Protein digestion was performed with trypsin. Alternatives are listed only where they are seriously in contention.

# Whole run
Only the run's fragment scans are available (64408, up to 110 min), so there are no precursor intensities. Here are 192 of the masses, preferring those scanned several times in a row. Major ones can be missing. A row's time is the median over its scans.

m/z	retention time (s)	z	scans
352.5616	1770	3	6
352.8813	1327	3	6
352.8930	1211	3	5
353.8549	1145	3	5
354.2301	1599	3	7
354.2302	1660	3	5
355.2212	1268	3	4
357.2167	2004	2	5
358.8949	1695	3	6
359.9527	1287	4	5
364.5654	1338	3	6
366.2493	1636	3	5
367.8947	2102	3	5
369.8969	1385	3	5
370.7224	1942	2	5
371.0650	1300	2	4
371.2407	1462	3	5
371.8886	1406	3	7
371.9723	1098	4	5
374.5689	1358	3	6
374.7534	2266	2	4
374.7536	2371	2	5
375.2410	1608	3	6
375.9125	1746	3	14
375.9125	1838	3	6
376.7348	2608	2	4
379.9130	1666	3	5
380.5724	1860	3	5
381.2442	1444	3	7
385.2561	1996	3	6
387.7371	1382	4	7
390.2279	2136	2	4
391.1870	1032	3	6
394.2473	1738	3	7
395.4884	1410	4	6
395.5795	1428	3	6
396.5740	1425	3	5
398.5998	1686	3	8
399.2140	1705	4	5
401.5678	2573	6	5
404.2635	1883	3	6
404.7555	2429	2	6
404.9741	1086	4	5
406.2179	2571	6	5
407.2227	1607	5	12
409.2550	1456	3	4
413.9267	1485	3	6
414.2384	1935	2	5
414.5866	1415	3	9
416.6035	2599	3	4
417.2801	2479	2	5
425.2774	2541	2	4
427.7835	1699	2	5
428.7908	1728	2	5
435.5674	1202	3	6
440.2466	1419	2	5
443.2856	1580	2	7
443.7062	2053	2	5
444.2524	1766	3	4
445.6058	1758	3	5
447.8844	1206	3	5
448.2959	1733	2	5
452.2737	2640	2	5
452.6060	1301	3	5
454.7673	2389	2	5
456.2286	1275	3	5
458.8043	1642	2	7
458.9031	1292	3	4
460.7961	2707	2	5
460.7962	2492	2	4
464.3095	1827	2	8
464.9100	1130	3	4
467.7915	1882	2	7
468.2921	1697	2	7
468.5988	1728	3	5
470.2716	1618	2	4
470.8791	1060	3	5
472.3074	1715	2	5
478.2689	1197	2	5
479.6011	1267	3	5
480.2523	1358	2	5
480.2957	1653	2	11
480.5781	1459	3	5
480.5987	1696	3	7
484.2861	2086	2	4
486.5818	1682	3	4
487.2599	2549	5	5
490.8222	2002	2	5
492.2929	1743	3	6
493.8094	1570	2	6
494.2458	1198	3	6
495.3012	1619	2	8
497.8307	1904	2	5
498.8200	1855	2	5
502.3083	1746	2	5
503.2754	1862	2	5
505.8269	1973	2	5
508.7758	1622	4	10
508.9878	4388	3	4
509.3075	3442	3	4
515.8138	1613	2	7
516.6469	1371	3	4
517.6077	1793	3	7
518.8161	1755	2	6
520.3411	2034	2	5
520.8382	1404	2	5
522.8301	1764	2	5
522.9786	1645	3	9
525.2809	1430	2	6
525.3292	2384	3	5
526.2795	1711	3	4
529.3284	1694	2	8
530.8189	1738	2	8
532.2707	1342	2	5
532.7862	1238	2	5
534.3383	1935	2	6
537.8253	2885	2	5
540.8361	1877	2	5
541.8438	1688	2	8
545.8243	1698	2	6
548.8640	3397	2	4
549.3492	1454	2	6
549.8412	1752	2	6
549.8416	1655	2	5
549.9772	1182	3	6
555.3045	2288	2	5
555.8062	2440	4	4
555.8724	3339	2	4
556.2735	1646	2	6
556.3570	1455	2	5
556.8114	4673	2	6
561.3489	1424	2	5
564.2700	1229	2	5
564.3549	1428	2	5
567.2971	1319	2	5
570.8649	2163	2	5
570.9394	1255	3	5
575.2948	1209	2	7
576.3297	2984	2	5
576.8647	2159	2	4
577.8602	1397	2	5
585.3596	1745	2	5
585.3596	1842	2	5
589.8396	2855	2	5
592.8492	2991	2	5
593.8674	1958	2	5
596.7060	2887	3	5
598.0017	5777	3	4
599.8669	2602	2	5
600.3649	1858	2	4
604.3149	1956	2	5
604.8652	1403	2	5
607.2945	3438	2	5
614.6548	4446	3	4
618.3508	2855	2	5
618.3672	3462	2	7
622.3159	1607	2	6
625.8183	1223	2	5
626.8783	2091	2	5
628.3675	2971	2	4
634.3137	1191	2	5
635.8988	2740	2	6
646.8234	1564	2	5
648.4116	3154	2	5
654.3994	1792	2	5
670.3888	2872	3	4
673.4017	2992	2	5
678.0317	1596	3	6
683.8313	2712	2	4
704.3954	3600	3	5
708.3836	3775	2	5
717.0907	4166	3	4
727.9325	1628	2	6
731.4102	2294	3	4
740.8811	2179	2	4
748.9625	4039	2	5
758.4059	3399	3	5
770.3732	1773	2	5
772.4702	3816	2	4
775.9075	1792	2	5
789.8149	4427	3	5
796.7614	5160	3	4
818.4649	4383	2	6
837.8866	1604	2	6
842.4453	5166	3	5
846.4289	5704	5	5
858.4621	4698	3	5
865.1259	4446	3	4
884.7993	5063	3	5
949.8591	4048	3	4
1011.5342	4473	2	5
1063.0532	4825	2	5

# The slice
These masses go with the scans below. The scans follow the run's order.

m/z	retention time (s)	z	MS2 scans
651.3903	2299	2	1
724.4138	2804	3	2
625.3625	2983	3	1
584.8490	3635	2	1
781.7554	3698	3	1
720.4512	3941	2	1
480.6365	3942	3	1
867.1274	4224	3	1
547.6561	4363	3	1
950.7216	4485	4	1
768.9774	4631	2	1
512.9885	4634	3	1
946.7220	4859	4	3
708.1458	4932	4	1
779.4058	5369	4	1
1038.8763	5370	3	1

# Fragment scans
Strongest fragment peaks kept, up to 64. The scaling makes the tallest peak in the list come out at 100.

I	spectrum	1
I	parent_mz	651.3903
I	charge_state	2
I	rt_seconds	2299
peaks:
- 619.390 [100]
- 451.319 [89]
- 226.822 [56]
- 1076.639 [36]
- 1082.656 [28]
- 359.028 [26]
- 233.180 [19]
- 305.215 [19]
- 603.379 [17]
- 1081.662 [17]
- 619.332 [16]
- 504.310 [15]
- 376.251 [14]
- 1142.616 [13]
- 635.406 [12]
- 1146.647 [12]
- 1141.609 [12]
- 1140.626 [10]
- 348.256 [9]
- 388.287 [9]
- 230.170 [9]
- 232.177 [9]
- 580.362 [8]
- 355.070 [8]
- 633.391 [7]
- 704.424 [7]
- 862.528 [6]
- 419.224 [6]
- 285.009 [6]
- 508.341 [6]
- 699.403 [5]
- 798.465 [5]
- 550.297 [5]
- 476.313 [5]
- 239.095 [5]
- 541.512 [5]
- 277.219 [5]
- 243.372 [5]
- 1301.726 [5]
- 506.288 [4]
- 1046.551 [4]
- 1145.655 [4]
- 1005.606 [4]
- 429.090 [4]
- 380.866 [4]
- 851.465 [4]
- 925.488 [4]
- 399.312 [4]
Match: not identified

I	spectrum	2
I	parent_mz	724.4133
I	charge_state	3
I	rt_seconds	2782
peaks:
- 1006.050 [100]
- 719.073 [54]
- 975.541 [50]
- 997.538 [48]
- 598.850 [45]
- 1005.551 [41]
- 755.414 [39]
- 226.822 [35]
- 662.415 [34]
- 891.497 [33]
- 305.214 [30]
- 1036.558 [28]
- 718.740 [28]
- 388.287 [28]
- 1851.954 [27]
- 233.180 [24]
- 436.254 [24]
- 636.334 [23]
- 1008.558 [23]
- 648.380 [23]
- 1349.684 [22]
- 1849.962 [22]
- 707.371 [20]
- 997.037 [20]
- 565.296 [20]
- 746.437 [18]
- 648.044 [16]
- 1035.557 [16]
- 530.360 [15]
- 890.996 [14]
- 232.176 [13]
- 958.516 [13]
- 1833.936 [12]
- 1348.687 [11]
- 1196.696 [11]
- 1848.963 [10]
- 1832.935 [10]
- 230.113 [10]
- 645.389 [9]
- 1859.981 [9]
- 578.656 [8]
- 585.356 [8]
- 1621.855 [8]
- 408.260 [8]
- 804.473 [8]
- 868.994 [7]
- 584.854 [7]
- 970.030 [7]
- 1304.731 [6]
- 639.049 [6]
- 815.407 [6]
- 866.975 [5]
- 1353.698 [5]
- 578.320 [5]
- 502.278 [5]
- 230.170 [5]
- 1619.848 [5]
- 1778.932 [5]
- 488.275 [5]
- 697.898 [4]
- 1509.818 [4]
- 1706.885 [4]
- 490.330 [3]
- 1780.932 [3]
Match: [TMTpro]-MEAAGK[TMTpro]PTDK[TMTpro]PN
Reliability: 0.99
Identified fragments: 230.113: y2 | 305.214: intact tag | 408.260: a1 | 436.254: b1 | 488.275: y6 2+ | 565.296: b2 | 598.850: b6 2+ | 636.334: b3 | 645.389: y3-NH3 | 662.415: y3 | 697.898: b8 2+ | 707.371: b4 | 718.740: precursor-NH3 3+ | 719.073: precursor-NH3 3+ isotope | 746.437: internal K[TMTpro]PTD | 755.414: b9 2+ | 958.516: y6-NH3 | 975.541: y6 | 1196.696: b6 | 1509.818: b9

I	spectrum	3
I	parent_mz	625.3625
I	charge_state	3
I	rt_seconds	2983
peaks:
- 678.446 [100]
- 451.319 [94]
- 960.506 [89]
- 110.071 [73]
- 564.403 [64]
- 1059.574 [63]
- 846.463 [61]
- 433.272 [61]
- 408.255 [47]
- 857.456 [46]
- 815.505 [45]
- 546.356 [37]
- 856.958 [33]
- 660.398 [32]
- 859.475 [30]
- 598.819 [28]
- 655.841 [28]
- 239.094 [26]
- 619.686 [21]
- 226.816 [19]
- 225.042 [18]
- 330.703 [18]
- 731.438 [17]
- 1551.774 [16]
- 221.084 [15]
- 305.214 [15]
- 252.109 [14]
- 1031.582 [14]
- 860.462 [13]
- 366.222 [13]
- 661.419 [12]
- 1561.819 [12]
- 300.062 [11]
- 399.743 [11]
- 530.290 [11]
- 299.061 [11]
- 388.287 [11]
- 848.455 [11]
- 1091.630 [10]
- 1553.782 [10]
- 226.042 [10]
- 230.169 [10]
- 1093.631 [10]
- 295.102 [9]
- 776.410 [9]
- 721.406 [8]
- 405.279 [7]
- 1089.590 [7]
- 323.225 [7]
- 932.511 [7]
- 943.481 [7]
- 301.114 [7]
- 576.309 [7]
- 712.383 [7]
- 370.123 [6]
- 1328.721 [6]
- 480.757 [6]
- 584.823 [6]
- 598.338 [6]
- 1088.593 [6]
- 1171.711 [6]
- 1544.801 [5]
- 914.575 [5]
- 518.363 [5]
Match: [TMTpro]-QINADNVHNLK[TMTpro]
Reliability: 0.99
Identified fragments: 110.071: immonium H | 252.109: internal HN | 301.114: internal NAD | 305.214: intact tag | 399.743: y4-NH3 2+ | 405.279: a1 | 408.255: y4 2+ | 433.272: b1 | 451.319: y1 | 518.363: a2 | 546.356: b2 | 564.403: y2 | 598.819: b8 2+ | 619.686: precursor-NH3 3+ | 655.841: b9 2+ | 660.398: b3 | 661.419: y3-NH3 | 678.446: y3 | 712.383: b10 2+ | 721.406: y10 2+ | 731.438: b4 | 815.505: y4 | 846.463: b5 | 914.575: y5 | 932.511: a6 | 943.481: b6-NH3 | 960.506: b6 | 1031.582: a7 | 1059.574: b7 | 1328.721: y9

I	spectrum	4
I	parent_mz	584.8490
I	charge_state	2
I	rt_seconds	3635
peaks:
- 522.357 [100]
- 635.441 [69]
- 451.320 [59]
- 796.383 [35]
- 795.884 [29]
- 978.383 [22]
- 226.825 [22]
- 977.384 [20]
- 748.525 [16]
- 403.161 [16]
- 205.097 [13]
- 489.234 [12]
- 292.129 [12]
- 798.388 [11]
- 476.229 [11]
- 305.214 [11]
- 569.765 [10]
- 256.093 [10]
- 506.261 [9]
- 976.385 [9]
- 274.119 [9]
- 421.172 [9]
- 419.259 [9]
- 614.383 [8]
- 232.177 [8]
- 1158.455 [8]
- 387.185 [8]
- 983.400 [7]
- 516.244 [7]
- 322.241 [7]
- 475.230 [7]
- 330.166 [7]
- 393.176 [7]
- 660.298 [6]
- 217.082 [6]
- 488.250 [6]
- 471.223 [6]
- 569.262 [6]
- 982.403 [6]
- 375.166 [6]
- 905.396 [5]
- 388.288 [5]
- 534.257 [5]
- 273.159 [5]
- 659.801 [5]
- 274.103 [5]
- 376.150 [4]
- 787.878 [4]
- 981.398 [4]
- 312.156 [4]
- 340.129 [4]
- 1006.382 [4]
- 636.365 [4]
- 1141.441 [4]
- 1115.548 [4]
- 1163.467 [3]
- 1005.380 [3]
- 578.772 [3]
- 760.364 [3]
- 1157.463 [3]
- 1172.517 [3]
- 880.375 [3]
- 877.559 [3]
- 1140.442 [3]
Match: unidentified

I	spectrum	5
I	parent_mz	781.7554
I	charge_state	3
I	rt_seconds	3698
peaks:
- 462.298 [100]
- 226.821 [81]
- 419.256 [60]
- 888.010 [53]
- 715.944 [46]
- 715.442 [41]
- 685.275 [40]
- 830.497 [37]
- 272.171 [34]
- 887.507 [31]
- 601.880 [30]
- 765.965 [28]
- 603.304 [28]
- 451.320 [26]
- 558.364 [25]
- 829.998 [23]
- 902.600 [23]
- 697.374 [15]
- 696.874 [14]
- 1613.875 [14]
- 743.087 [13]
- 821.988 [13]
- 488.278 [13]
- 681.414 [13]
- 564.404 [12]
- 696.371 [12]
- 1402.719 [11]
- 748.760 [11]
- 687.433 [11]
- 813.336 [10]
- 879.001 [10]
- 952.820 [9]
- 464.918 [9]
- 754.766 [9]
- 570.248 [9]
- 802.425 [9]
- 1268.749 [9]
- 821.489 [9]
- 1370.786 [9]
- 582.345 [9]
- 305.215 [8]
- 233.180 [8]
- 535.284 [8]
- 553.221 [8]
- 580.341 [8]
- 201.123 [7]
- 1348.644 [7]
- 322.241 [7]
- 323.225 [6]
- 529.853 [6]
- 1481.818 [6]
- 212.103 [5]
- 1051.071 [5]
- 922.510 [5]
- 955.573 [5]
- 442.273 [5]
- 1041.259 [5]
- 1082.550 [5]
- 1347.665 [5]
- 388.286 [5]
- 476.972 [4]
Match: [TMTpro]-NC[Trioxidation]DQTGGLSGRPLQLK[TMTpro]
Reliability: 0.90
Identified fragments: 305.215: intact tag | 419.256: b1 | 451.320: y1 | 529.853: y6 2+ | 553.221: b2-NH3 | 558.364: y7 2+ | 564.404: y2 | 570.248: b2 | 601.880: y8 2+ | 685.275: b3 | 715.442: y11 2+ | 715.944: y11 2+ isotope | 765.965: y12 2+ | 813.336: b4 | 821.489: y13-NH3 2+ | 821.988: y13-NH3 2+ isotope | 829.998: y13 2+ | 830.497: y13 2+ isotope | 879.001: y14-NH3 2+ | 887.507: y14 2+ | 888.010: y14 2+ isotope | 902.600: y5

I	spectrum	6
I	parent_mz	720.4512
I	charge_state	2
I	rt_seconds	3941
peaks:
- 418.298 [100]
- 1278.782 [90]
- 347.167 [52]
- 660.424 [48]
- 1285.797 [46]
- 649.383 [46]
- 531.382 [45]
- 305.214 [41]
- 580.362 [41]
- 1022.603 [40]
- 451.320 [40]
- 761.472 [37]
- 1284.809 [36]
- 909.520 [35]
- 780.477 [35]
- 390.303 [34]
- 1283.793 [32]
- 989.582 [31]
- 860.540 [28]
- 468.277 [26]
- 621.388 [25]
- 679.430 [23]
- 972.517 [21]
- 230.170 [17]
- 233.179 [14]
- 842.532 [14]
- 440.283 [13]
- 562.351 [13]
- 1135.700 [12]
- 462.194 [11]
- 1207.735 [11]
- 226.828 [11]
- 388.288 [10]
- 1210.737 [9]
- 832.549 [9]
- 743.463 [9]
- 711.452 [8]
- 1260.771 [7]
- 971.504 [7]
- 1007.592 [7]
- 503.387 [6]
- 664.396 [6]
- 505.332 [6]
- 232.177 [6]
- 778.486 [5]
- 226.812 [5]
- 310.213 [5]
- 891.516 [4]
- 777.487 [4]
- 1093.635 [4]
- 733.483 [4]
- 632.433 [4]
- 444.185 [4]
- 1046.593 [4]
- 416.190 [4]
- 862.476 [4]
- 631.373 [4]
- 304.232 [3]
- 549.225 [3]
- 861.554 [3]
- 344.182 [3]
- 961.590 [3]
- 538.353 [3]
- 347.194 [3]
Match: [TMTpro]-LIETVEK[TMTpro]
Reliability: 0.95
Identified fragments: 305.214: intact tag | 344.182: internal IET | 390.303: a1 | 418.298: b1 | 451.320: y1 | 503.387: a2 | 531.382: b2 | 562.351: y2-H2O | 580.362: y2 | 632.433: a3 | 660.424: b3 | 679.430: y3 | 711.452: precursor-H2O 2+ | 743.463: b4-H2O | 761.472: b4 | 780.477: y4 | 832.549: a5 | 842.532: b5-H2O | 860.540: b5 | 891.516: y5-H2O | 909.520: y5 | 961.590: a6 | 989.582: b6 | 1022.603: y6

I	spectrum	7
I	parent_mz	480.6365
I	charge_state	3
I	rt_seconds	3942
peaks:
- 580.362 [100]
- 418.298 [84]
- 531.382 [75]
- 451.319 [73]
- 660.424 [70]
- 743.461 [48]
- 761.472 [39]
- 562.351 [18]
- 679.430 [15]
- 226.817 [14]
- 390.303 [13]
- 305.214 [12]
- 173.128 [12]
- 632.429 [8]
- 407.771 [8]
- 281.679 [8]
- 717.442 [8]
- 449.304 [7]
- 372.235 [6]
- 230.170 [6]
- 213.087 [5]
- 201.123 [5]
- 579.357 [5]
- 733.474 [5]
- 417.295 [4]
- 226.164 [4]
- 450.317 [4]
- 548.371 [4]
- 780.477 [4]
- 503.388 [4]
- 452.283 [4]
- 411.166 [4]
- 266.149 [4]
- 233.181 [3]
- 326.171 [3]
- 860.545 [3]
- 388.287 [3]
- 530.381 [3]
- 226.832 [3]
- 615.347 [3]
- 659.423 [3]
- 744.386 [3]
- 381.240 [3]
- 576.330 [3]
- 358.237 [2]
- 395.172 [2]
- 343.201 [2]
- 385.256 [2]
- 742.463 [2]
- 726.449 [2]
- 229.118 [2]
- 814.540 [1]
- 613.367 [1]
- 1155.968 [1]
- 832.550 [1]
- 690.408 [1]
The same neutral mass as scan 6, at another charge and at about the same time. Shared peaks include that scan's b2, b3, b4, b5, y1, y2, y3 and y4.
Match: [TMTpro]-LIETVEK[TMTpro]
Reliability: 0.95
Identified fragments: 173.128: internal TV-CO | 201.123: internal TV | 226.164: y1 2+ | 229.118: internal VE | 281.679: y2-H2O 2+ | 305.214: intact tag | 390.303: a1 | 418.298: b1 | 451.319: y1 | 503.388: a2 | 531.382: b2 | 562.351: y2-H2O | 580.362: y2 | 632.429: a3 | 660.424: b3 | 679.430: y3 | 733.474: a4 | 743.461: b4-H2O | 761.472: b4 | 780.477: y4 | 832.550: a5 | 860.545: b5
Another precursor seems to contribute: [TMTpro]-VDGHLLDLPR, charge 3, m/z 480.28; its peaks: 385.256: y3 | 576.330: b3 | 613.367: y5 | 726.449: y6

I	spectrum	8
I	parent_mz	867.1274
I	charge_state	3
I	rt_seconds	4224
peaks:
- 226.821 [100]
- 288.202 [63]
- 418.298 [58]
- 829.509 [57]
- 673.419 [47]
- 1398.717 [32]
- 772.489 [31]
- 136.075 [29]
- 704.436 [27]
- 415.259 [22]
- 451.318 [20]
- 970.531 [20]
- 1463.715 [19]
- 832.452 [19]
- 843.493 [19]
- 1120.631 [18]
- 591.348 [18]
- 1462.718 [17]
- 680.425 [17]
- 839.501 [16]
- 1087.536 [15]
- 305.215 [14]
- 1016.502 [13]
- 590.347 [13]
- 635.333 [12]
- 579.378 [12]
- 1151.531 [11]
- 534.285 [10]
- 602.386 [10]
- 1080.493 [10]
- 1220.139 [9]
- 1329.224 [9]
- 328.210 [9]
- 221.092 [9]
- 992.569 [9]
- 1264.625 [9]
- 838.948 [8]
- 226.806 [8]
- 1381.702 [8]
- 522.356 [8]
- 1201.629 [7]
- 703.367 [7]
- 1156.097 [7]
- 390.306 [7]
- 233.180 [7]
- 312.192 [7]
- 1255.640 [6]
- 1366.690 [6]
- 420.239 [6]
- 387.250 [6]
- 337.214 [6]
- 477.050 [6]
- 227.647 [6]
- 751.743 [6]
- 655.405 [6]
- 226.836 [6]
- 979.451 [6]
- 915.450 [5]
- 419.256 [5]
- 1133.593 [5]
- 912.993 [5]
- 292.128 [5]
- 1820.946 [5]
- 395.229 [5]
Match: [TMTpro]-IPSAVGYQPTLSTEM[Oxidation]GTLQER with an M+1 precursor
Reliability: 0.85
Identified fragments: 136.075: immonium Y | 305.215: intact tag | 312.192: internal PTL | 390.306: a1 | 418.298: b1 | 602.386: b3 | 655.405: b4-H2O | 673.419: b4 | 703.367: y6 | 772.489: b5 | 829.509: b6 | 915.450: y8-CH4SO | 979.451: y8 | 992.569: b7 | 1016.502: y9-CH4SO | 1080.493: y9 | 1120.631: b8

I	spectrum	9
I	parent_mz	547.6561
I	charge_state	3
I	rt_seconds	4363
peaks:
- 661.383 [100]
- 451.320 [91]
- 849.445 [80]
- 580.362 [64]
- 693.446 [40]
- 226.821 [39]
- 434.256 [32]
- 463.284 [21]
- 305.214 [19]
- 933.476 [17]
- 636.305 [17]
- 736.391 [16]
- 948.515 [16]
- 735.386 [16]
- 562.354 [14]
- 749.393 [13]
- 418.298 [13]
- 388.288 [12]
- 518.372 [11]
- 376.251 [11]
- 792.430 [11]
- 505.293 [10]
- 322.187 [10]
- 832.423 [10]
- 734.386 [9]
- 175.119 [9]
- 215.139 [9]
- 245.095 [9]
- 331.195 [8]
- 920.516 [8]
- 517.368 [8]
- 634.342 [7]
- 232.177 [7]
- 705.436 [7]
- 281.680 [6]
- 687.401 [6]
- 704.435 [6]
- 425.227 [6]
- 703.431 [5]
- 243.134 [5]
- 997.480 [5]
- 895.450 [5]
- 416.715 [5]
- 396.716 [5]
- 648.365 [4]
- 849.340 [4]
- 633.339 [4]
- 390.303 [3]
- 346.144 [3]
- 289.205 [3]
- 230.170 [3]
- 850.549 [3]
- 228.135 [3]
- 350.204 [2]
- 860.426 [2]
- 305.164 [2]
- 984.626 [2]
Match: [TMTpro]-ELNMGVLEK[TMTpro]
Reliability: 0.99
Identified fragments: 215.139: internal LE-CO | 228.135: internal LN | 243.134: internal LE | 281.680: y2-H2O 2+ | 305.214: intact tag | 434.256: b1 | 451.320: y1 | 562.354: y2-H2O | 580.362: y2 | 661.383: b3 | 693.446: y3 | 792.430: b4 | 832.423: b5-NH3 | 849.445: b5 | 920.516: a6 | 948.515: b6

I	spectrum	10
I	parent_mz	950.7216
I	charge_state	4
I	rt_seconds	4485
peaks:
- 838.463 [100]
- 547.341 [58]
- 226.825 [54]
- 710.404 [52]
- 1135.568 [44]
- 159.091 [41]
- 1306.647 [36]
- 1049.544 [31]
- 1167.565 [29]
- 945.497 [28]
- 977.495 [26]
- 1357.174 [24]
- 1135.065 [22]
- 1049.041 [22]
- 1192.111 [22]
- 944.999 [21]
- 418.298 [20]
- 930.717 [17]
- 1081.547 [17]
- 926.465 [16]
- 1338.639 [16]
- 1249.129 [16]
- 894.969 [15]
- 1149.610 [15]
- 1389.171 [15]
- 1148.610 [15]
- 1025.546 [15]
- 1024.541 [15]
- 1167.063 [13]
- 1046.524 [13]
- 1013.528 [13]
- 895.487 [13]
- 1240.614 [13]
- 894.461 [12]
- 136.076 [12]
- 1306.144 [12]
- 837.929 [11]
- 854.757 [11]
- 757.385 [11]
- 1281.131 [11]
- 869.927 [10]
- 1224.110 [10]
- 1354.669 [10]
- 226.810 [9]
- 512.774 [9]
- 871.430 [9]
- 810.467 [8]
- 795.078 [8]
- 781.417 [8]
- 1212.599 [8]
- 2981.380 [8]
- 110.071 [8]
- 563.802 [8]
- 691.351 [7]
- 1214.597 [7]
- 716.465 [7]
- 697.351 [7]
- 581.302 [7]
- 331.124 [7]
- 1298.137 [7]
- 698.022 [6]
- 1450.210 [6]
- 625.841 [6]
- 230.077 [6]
Match: [TMTpro]-LEYQWTN[Deamidated]NIGDAHTIGTRPDNGM[Oxidation]LSLGVSYR
Reliability: 0.35
Identified fragments: 110.071: immonium H | 136.076: immonium Y | 159.091: immonium W | 331.124: internal TN[Deamidated]N | 418.298: b1 | 547.341: b2 | 581.302: y5 | 697.351: y19 3+ | 710.404: b3 | 781.417: y7 | 810.467: a4 | 837.929: y16-CH4SO 2+ | 838.463: b4 | 869.927: y16 2+ | 926.465: y17 2+ | 1024.541: b5 | 1025.546: b5 isotope | 1135.065: y22-CH4SO 2+ | 1135.568: y22-CH4SO 2+ isotope | 1148.610: y11-CH4SO | 1149.610: y11-CH4SO isotope | 1167.063: y22 2+ | 1167.565: y22 2+ isotope | 1212.599: y11 | 1214.597: y23-H2O 2+ | 1240.614: b7 | 1354.669: b8

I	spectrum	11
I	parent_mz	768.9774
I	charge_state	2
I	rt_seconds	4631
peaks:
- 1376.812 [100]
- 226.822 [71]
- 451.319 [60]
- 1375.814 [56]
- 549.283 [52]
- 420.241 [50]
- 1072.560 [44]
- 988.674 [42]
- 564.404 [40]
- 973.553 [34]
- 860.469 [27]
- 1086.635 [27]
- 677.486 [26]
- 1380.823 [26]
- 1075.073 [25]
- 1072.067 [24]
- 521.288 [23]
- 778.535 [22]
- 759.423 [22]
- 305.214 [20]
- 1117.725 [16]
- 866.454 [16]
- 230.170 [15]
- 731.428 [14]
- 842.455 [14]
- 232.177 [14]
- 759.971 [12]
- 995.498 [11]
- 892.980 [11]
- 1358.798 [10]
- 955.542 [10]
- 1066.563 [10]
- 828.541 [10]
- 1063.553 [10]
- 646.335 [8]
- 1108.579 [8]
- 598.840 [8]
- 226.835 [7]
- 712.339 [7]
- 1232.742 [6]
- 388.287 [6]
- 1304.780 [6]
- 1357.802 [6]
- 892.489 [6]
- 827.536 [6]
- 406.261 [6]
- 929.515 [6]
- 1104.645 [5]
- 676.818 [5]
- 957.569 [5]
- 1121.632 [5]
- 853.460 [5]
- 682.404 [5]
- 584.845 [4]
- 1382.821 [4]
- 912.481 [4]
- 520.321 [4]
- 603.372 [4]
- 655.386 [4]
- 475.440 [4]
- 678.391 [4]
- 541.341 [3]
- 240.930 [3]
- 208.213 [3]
Match: [TMTpro]-DEPLTLLK[TMTpro]
Reliability: 0.99
Identified fragments: 305.214: intact tag | 420.241: b1 | 451.319: y1 | 521.288: a2 | 549.283: b2 | 564.404: y2 | 646.335: b3 | 677.486: y3 | 731.428: a4 | 759.423: b4 | 759.971: precursor-H2O 2+ | 778.535: y4 | 842.455: b5-H2O | 860.469: b5 | 955.542: b6-H2O | 973.553: b6 | 988.674: y6 | 1086.635: b7 | 1117.725: y7
Another precursor seems to contribute: [TMTpro]-TDENK[TMTpro]IEGMASFVVR, charge 3, m/z 768.76; its peaks: 520.321: y4 | 678.391: y6 | 866.454: y8 | 995.498: y9 | 1108.579: y10

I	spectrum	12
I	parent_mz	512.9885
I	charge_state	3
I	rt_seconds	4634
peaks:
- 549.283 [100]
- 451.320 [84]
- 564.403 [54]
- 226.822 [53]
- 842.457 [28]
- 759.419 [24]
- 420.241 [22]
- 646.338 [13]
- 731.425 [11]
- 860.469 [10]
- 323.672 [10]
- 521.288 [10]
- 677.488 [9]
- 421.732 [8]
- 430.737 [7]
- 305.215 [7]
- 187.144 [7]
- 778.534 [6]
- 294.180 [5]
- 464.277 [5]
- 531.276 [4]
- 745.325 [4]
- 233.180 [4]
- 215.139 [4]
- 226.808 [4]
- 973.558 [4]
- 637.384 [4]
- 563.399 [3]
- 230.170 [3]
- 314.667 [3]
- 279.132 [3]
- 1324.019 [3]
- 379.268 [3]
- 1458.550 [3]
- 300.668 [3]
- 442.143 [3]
Same neutral mass as scan 11, in a different charge state and at about the same time. The peaks in common include scan 11's b3, b4, b5, b6, y1, y2, y3 and y4.
Match: [TMTpro]-DEPLTLLK[TMTpro]
Reliability: 0.99
Identified fragments: 187.144: internal LT-CO | 215.139: internal LT | 305.215: intact tag | 420.241: b1 | 451.320: y1 | 521.288: a2 | 531.276: b2-H2O | 549.283: b2 | 564.403: y2 | 646.338: b3 | 677.488: y3 | 731.425: a4 | 759.419: b4 | 778.534: y4 | 842.457: b5-H2O | 860.469: b5 | 973.558: b6

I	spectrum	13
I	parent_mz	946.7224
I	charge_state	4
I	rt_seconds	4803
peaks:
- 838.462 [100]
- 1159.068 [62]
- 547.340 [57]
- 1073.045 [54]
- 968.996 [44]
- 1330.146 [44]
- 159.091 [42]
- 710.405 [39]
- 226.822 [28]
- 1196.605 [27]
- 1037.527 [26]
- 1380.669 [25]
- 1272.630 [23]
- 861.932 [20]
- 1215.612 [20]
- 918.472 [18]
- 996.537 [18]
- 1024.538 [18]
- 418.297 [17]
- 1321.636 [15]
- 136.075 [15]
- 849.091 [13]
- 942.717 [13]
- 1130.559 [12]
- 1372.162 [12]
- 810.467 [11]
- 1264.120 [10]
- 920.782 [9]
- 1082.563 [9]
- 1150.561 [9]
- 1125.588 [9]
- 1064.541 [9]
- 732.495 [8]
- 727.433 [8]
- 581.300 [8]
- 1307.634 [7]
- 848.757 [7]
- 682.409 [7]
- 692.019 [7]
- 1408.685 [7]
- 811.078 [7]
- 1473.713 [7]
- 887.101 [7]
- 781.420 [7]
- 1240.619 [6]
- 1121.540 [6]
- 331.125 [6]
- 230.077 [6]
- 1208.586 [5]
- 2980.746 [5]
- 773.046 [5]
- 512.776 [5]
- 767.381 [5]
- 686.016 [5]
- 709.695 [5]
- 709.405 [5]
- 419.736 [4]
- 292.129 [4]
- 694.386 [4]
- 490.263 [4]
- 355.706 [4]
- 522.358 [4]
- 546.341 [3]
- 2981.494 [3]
Match: [TMTpro]-LEYQWTN[Deamidated]NIGDAHTIGTRPDNGMLSLGVSYR
Reliability: 0.98
Identified fragments: 136.075: immonium Y | 159.091: immonium W | 230.077: internal N[Deamidated]N | 292.129: internal YQ | 331.125: internal TN[Deamidated]N | 418.297: b1 | 547.340: b2 | 581.300: y5 | 682.409: a3 | 692.019: y19 3+ | 694.386: y6 | 710.405: b3 | 773.046: y22 3+ | 781.420: y7 | 810.467: a4 | 838.462: b4 | 848.757: y24 3+ | 849.091: y24 3+ isotope | 861.932: y16 2+ | 887.101: y25 3+ | 918.472: y17 2+ | 920.782: y26 3+ | 968.996: y18 2+ | 1024.538: b5 | 1037.527: y19 2+ | 1073.045: y20 2+ | 1082.563: y10 | 1125.588: b6 | 1130.559: y21 2+ | 1150.561: y22-NH3 2+ | 1159.068: y22 2+ | 1196.605: y11 | 1215.612: y23 2+ | 1240.619: b7 | 1264.120: y24-NH3 2+ | 1272.630: y24 2+ | 1321.636: y25-NH3 2+ | 1330.146: y25 2+ | 1372.162: y26-NH3 2+ | 1380.669: y26 2+ | 1408.685: y13 | 1473.713: y27 2+

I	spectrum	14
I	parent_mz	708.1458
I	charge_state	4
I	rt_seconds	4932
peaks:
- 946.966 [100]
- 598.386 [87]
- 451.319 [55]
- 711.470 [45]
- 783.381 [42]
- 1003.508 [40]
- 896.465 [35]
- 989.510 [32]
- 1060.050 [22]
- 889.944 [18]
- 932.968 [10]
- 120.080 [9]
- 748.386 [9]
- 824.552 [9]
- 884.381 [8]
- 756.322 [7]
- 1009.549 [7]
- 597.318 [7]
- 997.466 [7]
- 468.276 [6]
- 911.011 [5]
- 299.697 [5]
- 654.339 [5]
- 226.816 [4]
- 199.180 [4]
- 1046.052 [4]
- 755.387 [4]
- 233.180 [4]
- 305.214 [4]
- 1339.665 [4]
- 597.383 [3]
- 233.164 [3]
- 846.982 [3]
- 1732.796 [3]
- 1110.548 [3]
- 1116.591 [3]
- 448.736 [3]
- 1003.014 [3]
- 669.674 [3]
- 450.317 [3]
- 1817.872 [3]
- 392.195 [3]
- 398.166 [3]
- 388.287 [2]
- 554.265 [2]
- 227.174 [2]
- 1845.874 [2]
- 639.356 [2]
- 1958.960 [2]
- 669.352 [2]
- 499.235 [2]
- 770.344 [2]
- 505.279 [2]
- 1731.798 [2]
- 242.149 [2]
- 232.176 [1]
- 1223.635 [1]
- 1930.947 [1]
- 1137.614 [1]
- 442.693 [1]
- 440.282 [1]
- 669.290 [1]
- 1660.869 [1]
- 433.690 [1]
Match: [TMTpro]-YEGEIIQSDRPGENILLFK[TMTpro]
Reliability: 0.99
Identified fragments: 120.080: immonium F | 199.180: internal II-CO | 227.174: internal II | 242.149: internal IQ | 299.697: y2 2+ | 305.214: intact tag | 398.166: internal PGEN | 440.282: a1 | 451.319: y1 | 468.276: b1 | 597.318: b2 | 598.386: y2 | 654.339: b3 | 711.470: y3 | 748.386: b10 2+ | 755.387: a4 | 783.381: b4 | 824.552: y4 | 846.982: y12 2+ | 889.944: b13 2+ | 896.465: b5 | 911.011: y13 2+ | 946.966: b14 2+ | 1003.508: b15 2+ | 1009.549: b6 | 1060.050: b16 2+ | 1116.591: b17 2+ | 1137.614: b7 | 1339.665: b9

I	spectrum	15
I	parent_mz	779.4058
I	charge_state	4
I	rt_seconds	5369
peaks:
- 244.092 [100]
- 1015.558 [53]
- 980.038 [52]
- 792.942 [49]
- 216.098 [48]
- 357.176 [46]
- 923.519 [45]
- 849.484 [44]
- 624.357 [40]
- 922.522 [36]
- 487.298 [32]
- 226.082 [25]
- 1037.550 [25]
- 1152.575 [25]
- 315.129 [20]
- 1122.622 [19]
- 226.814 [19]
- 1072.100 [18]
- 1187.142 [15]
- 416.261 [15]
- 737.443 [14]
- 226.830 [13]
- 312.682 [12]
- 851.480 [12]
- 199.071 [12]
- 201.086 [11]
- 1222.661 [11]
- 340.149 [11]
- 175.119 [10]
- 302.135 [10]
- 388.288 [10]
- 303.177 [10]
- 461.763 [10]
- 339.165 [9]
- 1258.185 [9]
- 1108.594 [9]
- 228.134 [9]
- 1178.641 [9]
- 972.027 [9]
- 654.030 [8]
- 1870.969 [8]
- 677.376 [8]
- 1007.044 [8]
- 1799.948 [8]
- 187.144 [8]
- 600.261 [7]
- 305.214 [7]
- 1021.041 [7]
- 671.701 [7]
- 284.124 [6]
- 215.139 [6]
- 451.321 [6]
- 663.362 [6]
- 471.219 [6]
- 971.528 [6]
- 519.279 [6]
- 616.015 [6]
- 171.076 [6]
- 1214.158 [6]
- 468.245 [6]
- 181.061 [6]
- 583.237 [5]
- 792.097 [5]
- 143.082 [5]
Match: NELNEAAETLANFLK[TMTpro]DDANIHAIQR
Reliability: 0.99
Identified fragments: 143.082: internal AA | 175.119: y1 | 187.144: internal TL-CO | 201.086: internal EA | 215.139: internal TL | 216.098: a2 | 226.082: b2-H2O | 228.134: internal LN | 244.092: b2 | 284.124: internal AET-H2O | 302.135: internal AET | 303.177: y2 | 305.214: intact tag | 312.682: y5 2+ | 315.129: internal NEA | 339.165: b3-H2O | 340.149: b3-NH3 | 357.176: b3 | 416.261: y3 | 461.763: y8 2+ | 471.219: b4 | 487.298: y4 | 519.279: y9 2+ | 583.237: b5-NH3 | 600.261: b5 | 624.357: y5 | 663.362: internal K[TMTpro]DD | 677.376: y15 3+ | 737.443: y6 | 792.942: y11 2+ | 849.484: y12 2+ | 851.480: y7 | 922.522: y8 | 971.528: y14-NH3 2+ | 972.027: y14-NH3 2+ isotope | 980.038: y14 2+ | 1007.044: y15-NH3 2+ | 1015.558: y15 2+ | 1037.550: y9 | 1072.100: y16 2+ | 1122.622: y17 2+ | 1152.575: y10 | 1178.641: y18-NH3 2+ | 1187.142: y18 2+ | 1214.158: y19-NH3 2+ | 1222.661: y19 2+ | 1258.185: y20 2+

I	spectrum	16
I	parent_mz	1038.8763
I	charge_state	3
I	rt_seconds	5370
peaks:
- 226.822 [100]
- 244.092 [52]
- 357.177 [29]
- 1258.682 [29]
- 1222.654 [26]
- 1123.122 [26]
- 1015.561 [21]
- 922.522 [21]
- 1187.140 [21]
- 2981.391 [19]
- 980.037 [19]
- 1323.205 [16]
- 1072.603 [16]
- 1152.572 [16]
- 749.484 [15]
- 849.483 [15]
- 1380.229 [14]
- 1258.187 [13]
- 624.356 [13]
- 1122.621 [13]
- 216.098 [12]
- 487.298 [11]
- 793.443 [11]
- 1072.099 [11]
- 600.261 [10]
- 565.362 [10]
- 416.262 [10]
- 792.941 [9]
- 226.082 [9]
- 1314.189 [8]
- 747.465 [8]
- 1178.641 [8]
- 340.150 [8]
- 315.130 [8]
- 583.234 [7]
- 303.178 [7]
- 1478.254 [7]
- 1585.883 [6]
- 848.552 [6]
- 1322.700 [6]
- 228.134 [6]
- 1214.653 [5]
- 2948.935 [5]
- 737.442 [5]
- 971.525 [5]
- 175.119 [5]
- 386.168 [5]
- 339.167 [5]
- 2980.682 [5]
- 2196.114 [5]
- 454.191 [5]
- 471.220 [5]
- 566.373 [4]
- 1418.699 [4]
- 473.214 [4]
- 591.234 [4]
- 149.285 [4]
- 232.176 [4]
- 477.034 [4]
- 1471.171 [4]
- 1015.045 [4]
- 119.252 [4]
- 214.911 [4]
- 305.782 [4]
Same neutral mass as scan 15, in a different charge state and at about the same time. Recurring here: scan 15's y12 2+, y14 2+, y15 2+, y16 2+, y17 2+, y18 2+, y19 2+ and y20 2+.
Match: NELNEAAETLANFLK[TMTpro]DDANIHAIQR
Reliability: 0.99
Identified fragments: 175.119: y1 | 216.098: a2 | 226.082: b2-H2O | 228.134: internal LN | 244.092: b2 | 303.178: y2 | 315.130: internal NEA | 339.167: b3-H2O | 340.150: b3-NH3 | 357.177: b3 | 386.168: internal NEAA | 416.262: y3 | 454.191: b4-NH3 | 471.220: b4 | 487.298: y4 | 583.234: b5-NH3 | 600.261: b5 | 624.356: y5 | 737.442: y6 | 792.941: y11 2+ | 793.443: y11 2+ isotope | 849.483: y12 2+ | 922.522: y8 | 971.525: y14-NH3 2+ | 980.037: y14 2+ | 1015.561: y15 2+ | 1072.099: y16 2+ | 1072.603: y16 2+ isotope | 1122.621: y17 2+ | 1123.122: y17 2+ isotope | 1152.572: y10 | 1178.641: y18-NH3 2+ | 1187.140: y18 2+ | 1222.654: y19 2+ | 1258.187: y20 2+ | 1258.682: y20 2+ isotope | 1314.189: y21-NH3 2+ | 1322.700: y21 2+ | 1323.205: y21 2+ isotope

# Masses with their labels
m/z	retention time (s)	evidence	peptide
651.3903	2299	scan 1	not assigned
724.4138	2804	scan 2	[TMTpro]-MEAAGK[TMTpro]PTDK[TMTpro]PN
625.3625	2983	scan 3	[TMTpro]-QINADNVHNLK[TMTpro]
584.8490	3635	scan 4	not assigned
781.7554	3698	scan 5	[TMTpro]-NC[Trioxidation]DQTGGLSGRPLQLK[TMTpro]
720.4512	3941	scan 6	[TMTpro]-LIETVEK[TMTpro]
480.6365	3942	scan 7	[TMTpro]-LIETVEK[TMTpro]
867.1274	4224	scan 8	[TMTpro]-IPSAVGYQPTLSTEM[Oxidation]GTLQER with an M+1 precursor
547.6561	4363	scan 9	[TMTpro]-ELNMGVLEK[TMTpro]
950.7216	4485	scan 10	[TMTpro]-LEYQWTN[Deamidated]NIGDAHTIGTRPDNGM[Oxidation]LSLGVSYR (only a guess)
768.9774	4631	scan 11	[TMTpro]-DEPLTLLK[TMTpro]
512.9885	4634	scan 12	[TMTpro]-DEPLTLLK[TMTpro]
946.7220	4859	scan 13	[TMTpro]-LEYQWTN[Deamidated]NIGDAHTIGTRPDNGMLSLGVSYR
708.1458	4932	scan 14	[TMTpro]-YEGEIIQSDRPGENILLFK[TMTpro]
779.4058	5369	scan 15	NELNEAAETLANFLK[TMTpro]DDANIHAIQR
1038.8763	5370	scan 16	NELNEAAETLANFLK[TMTpro]DDANIHAIQR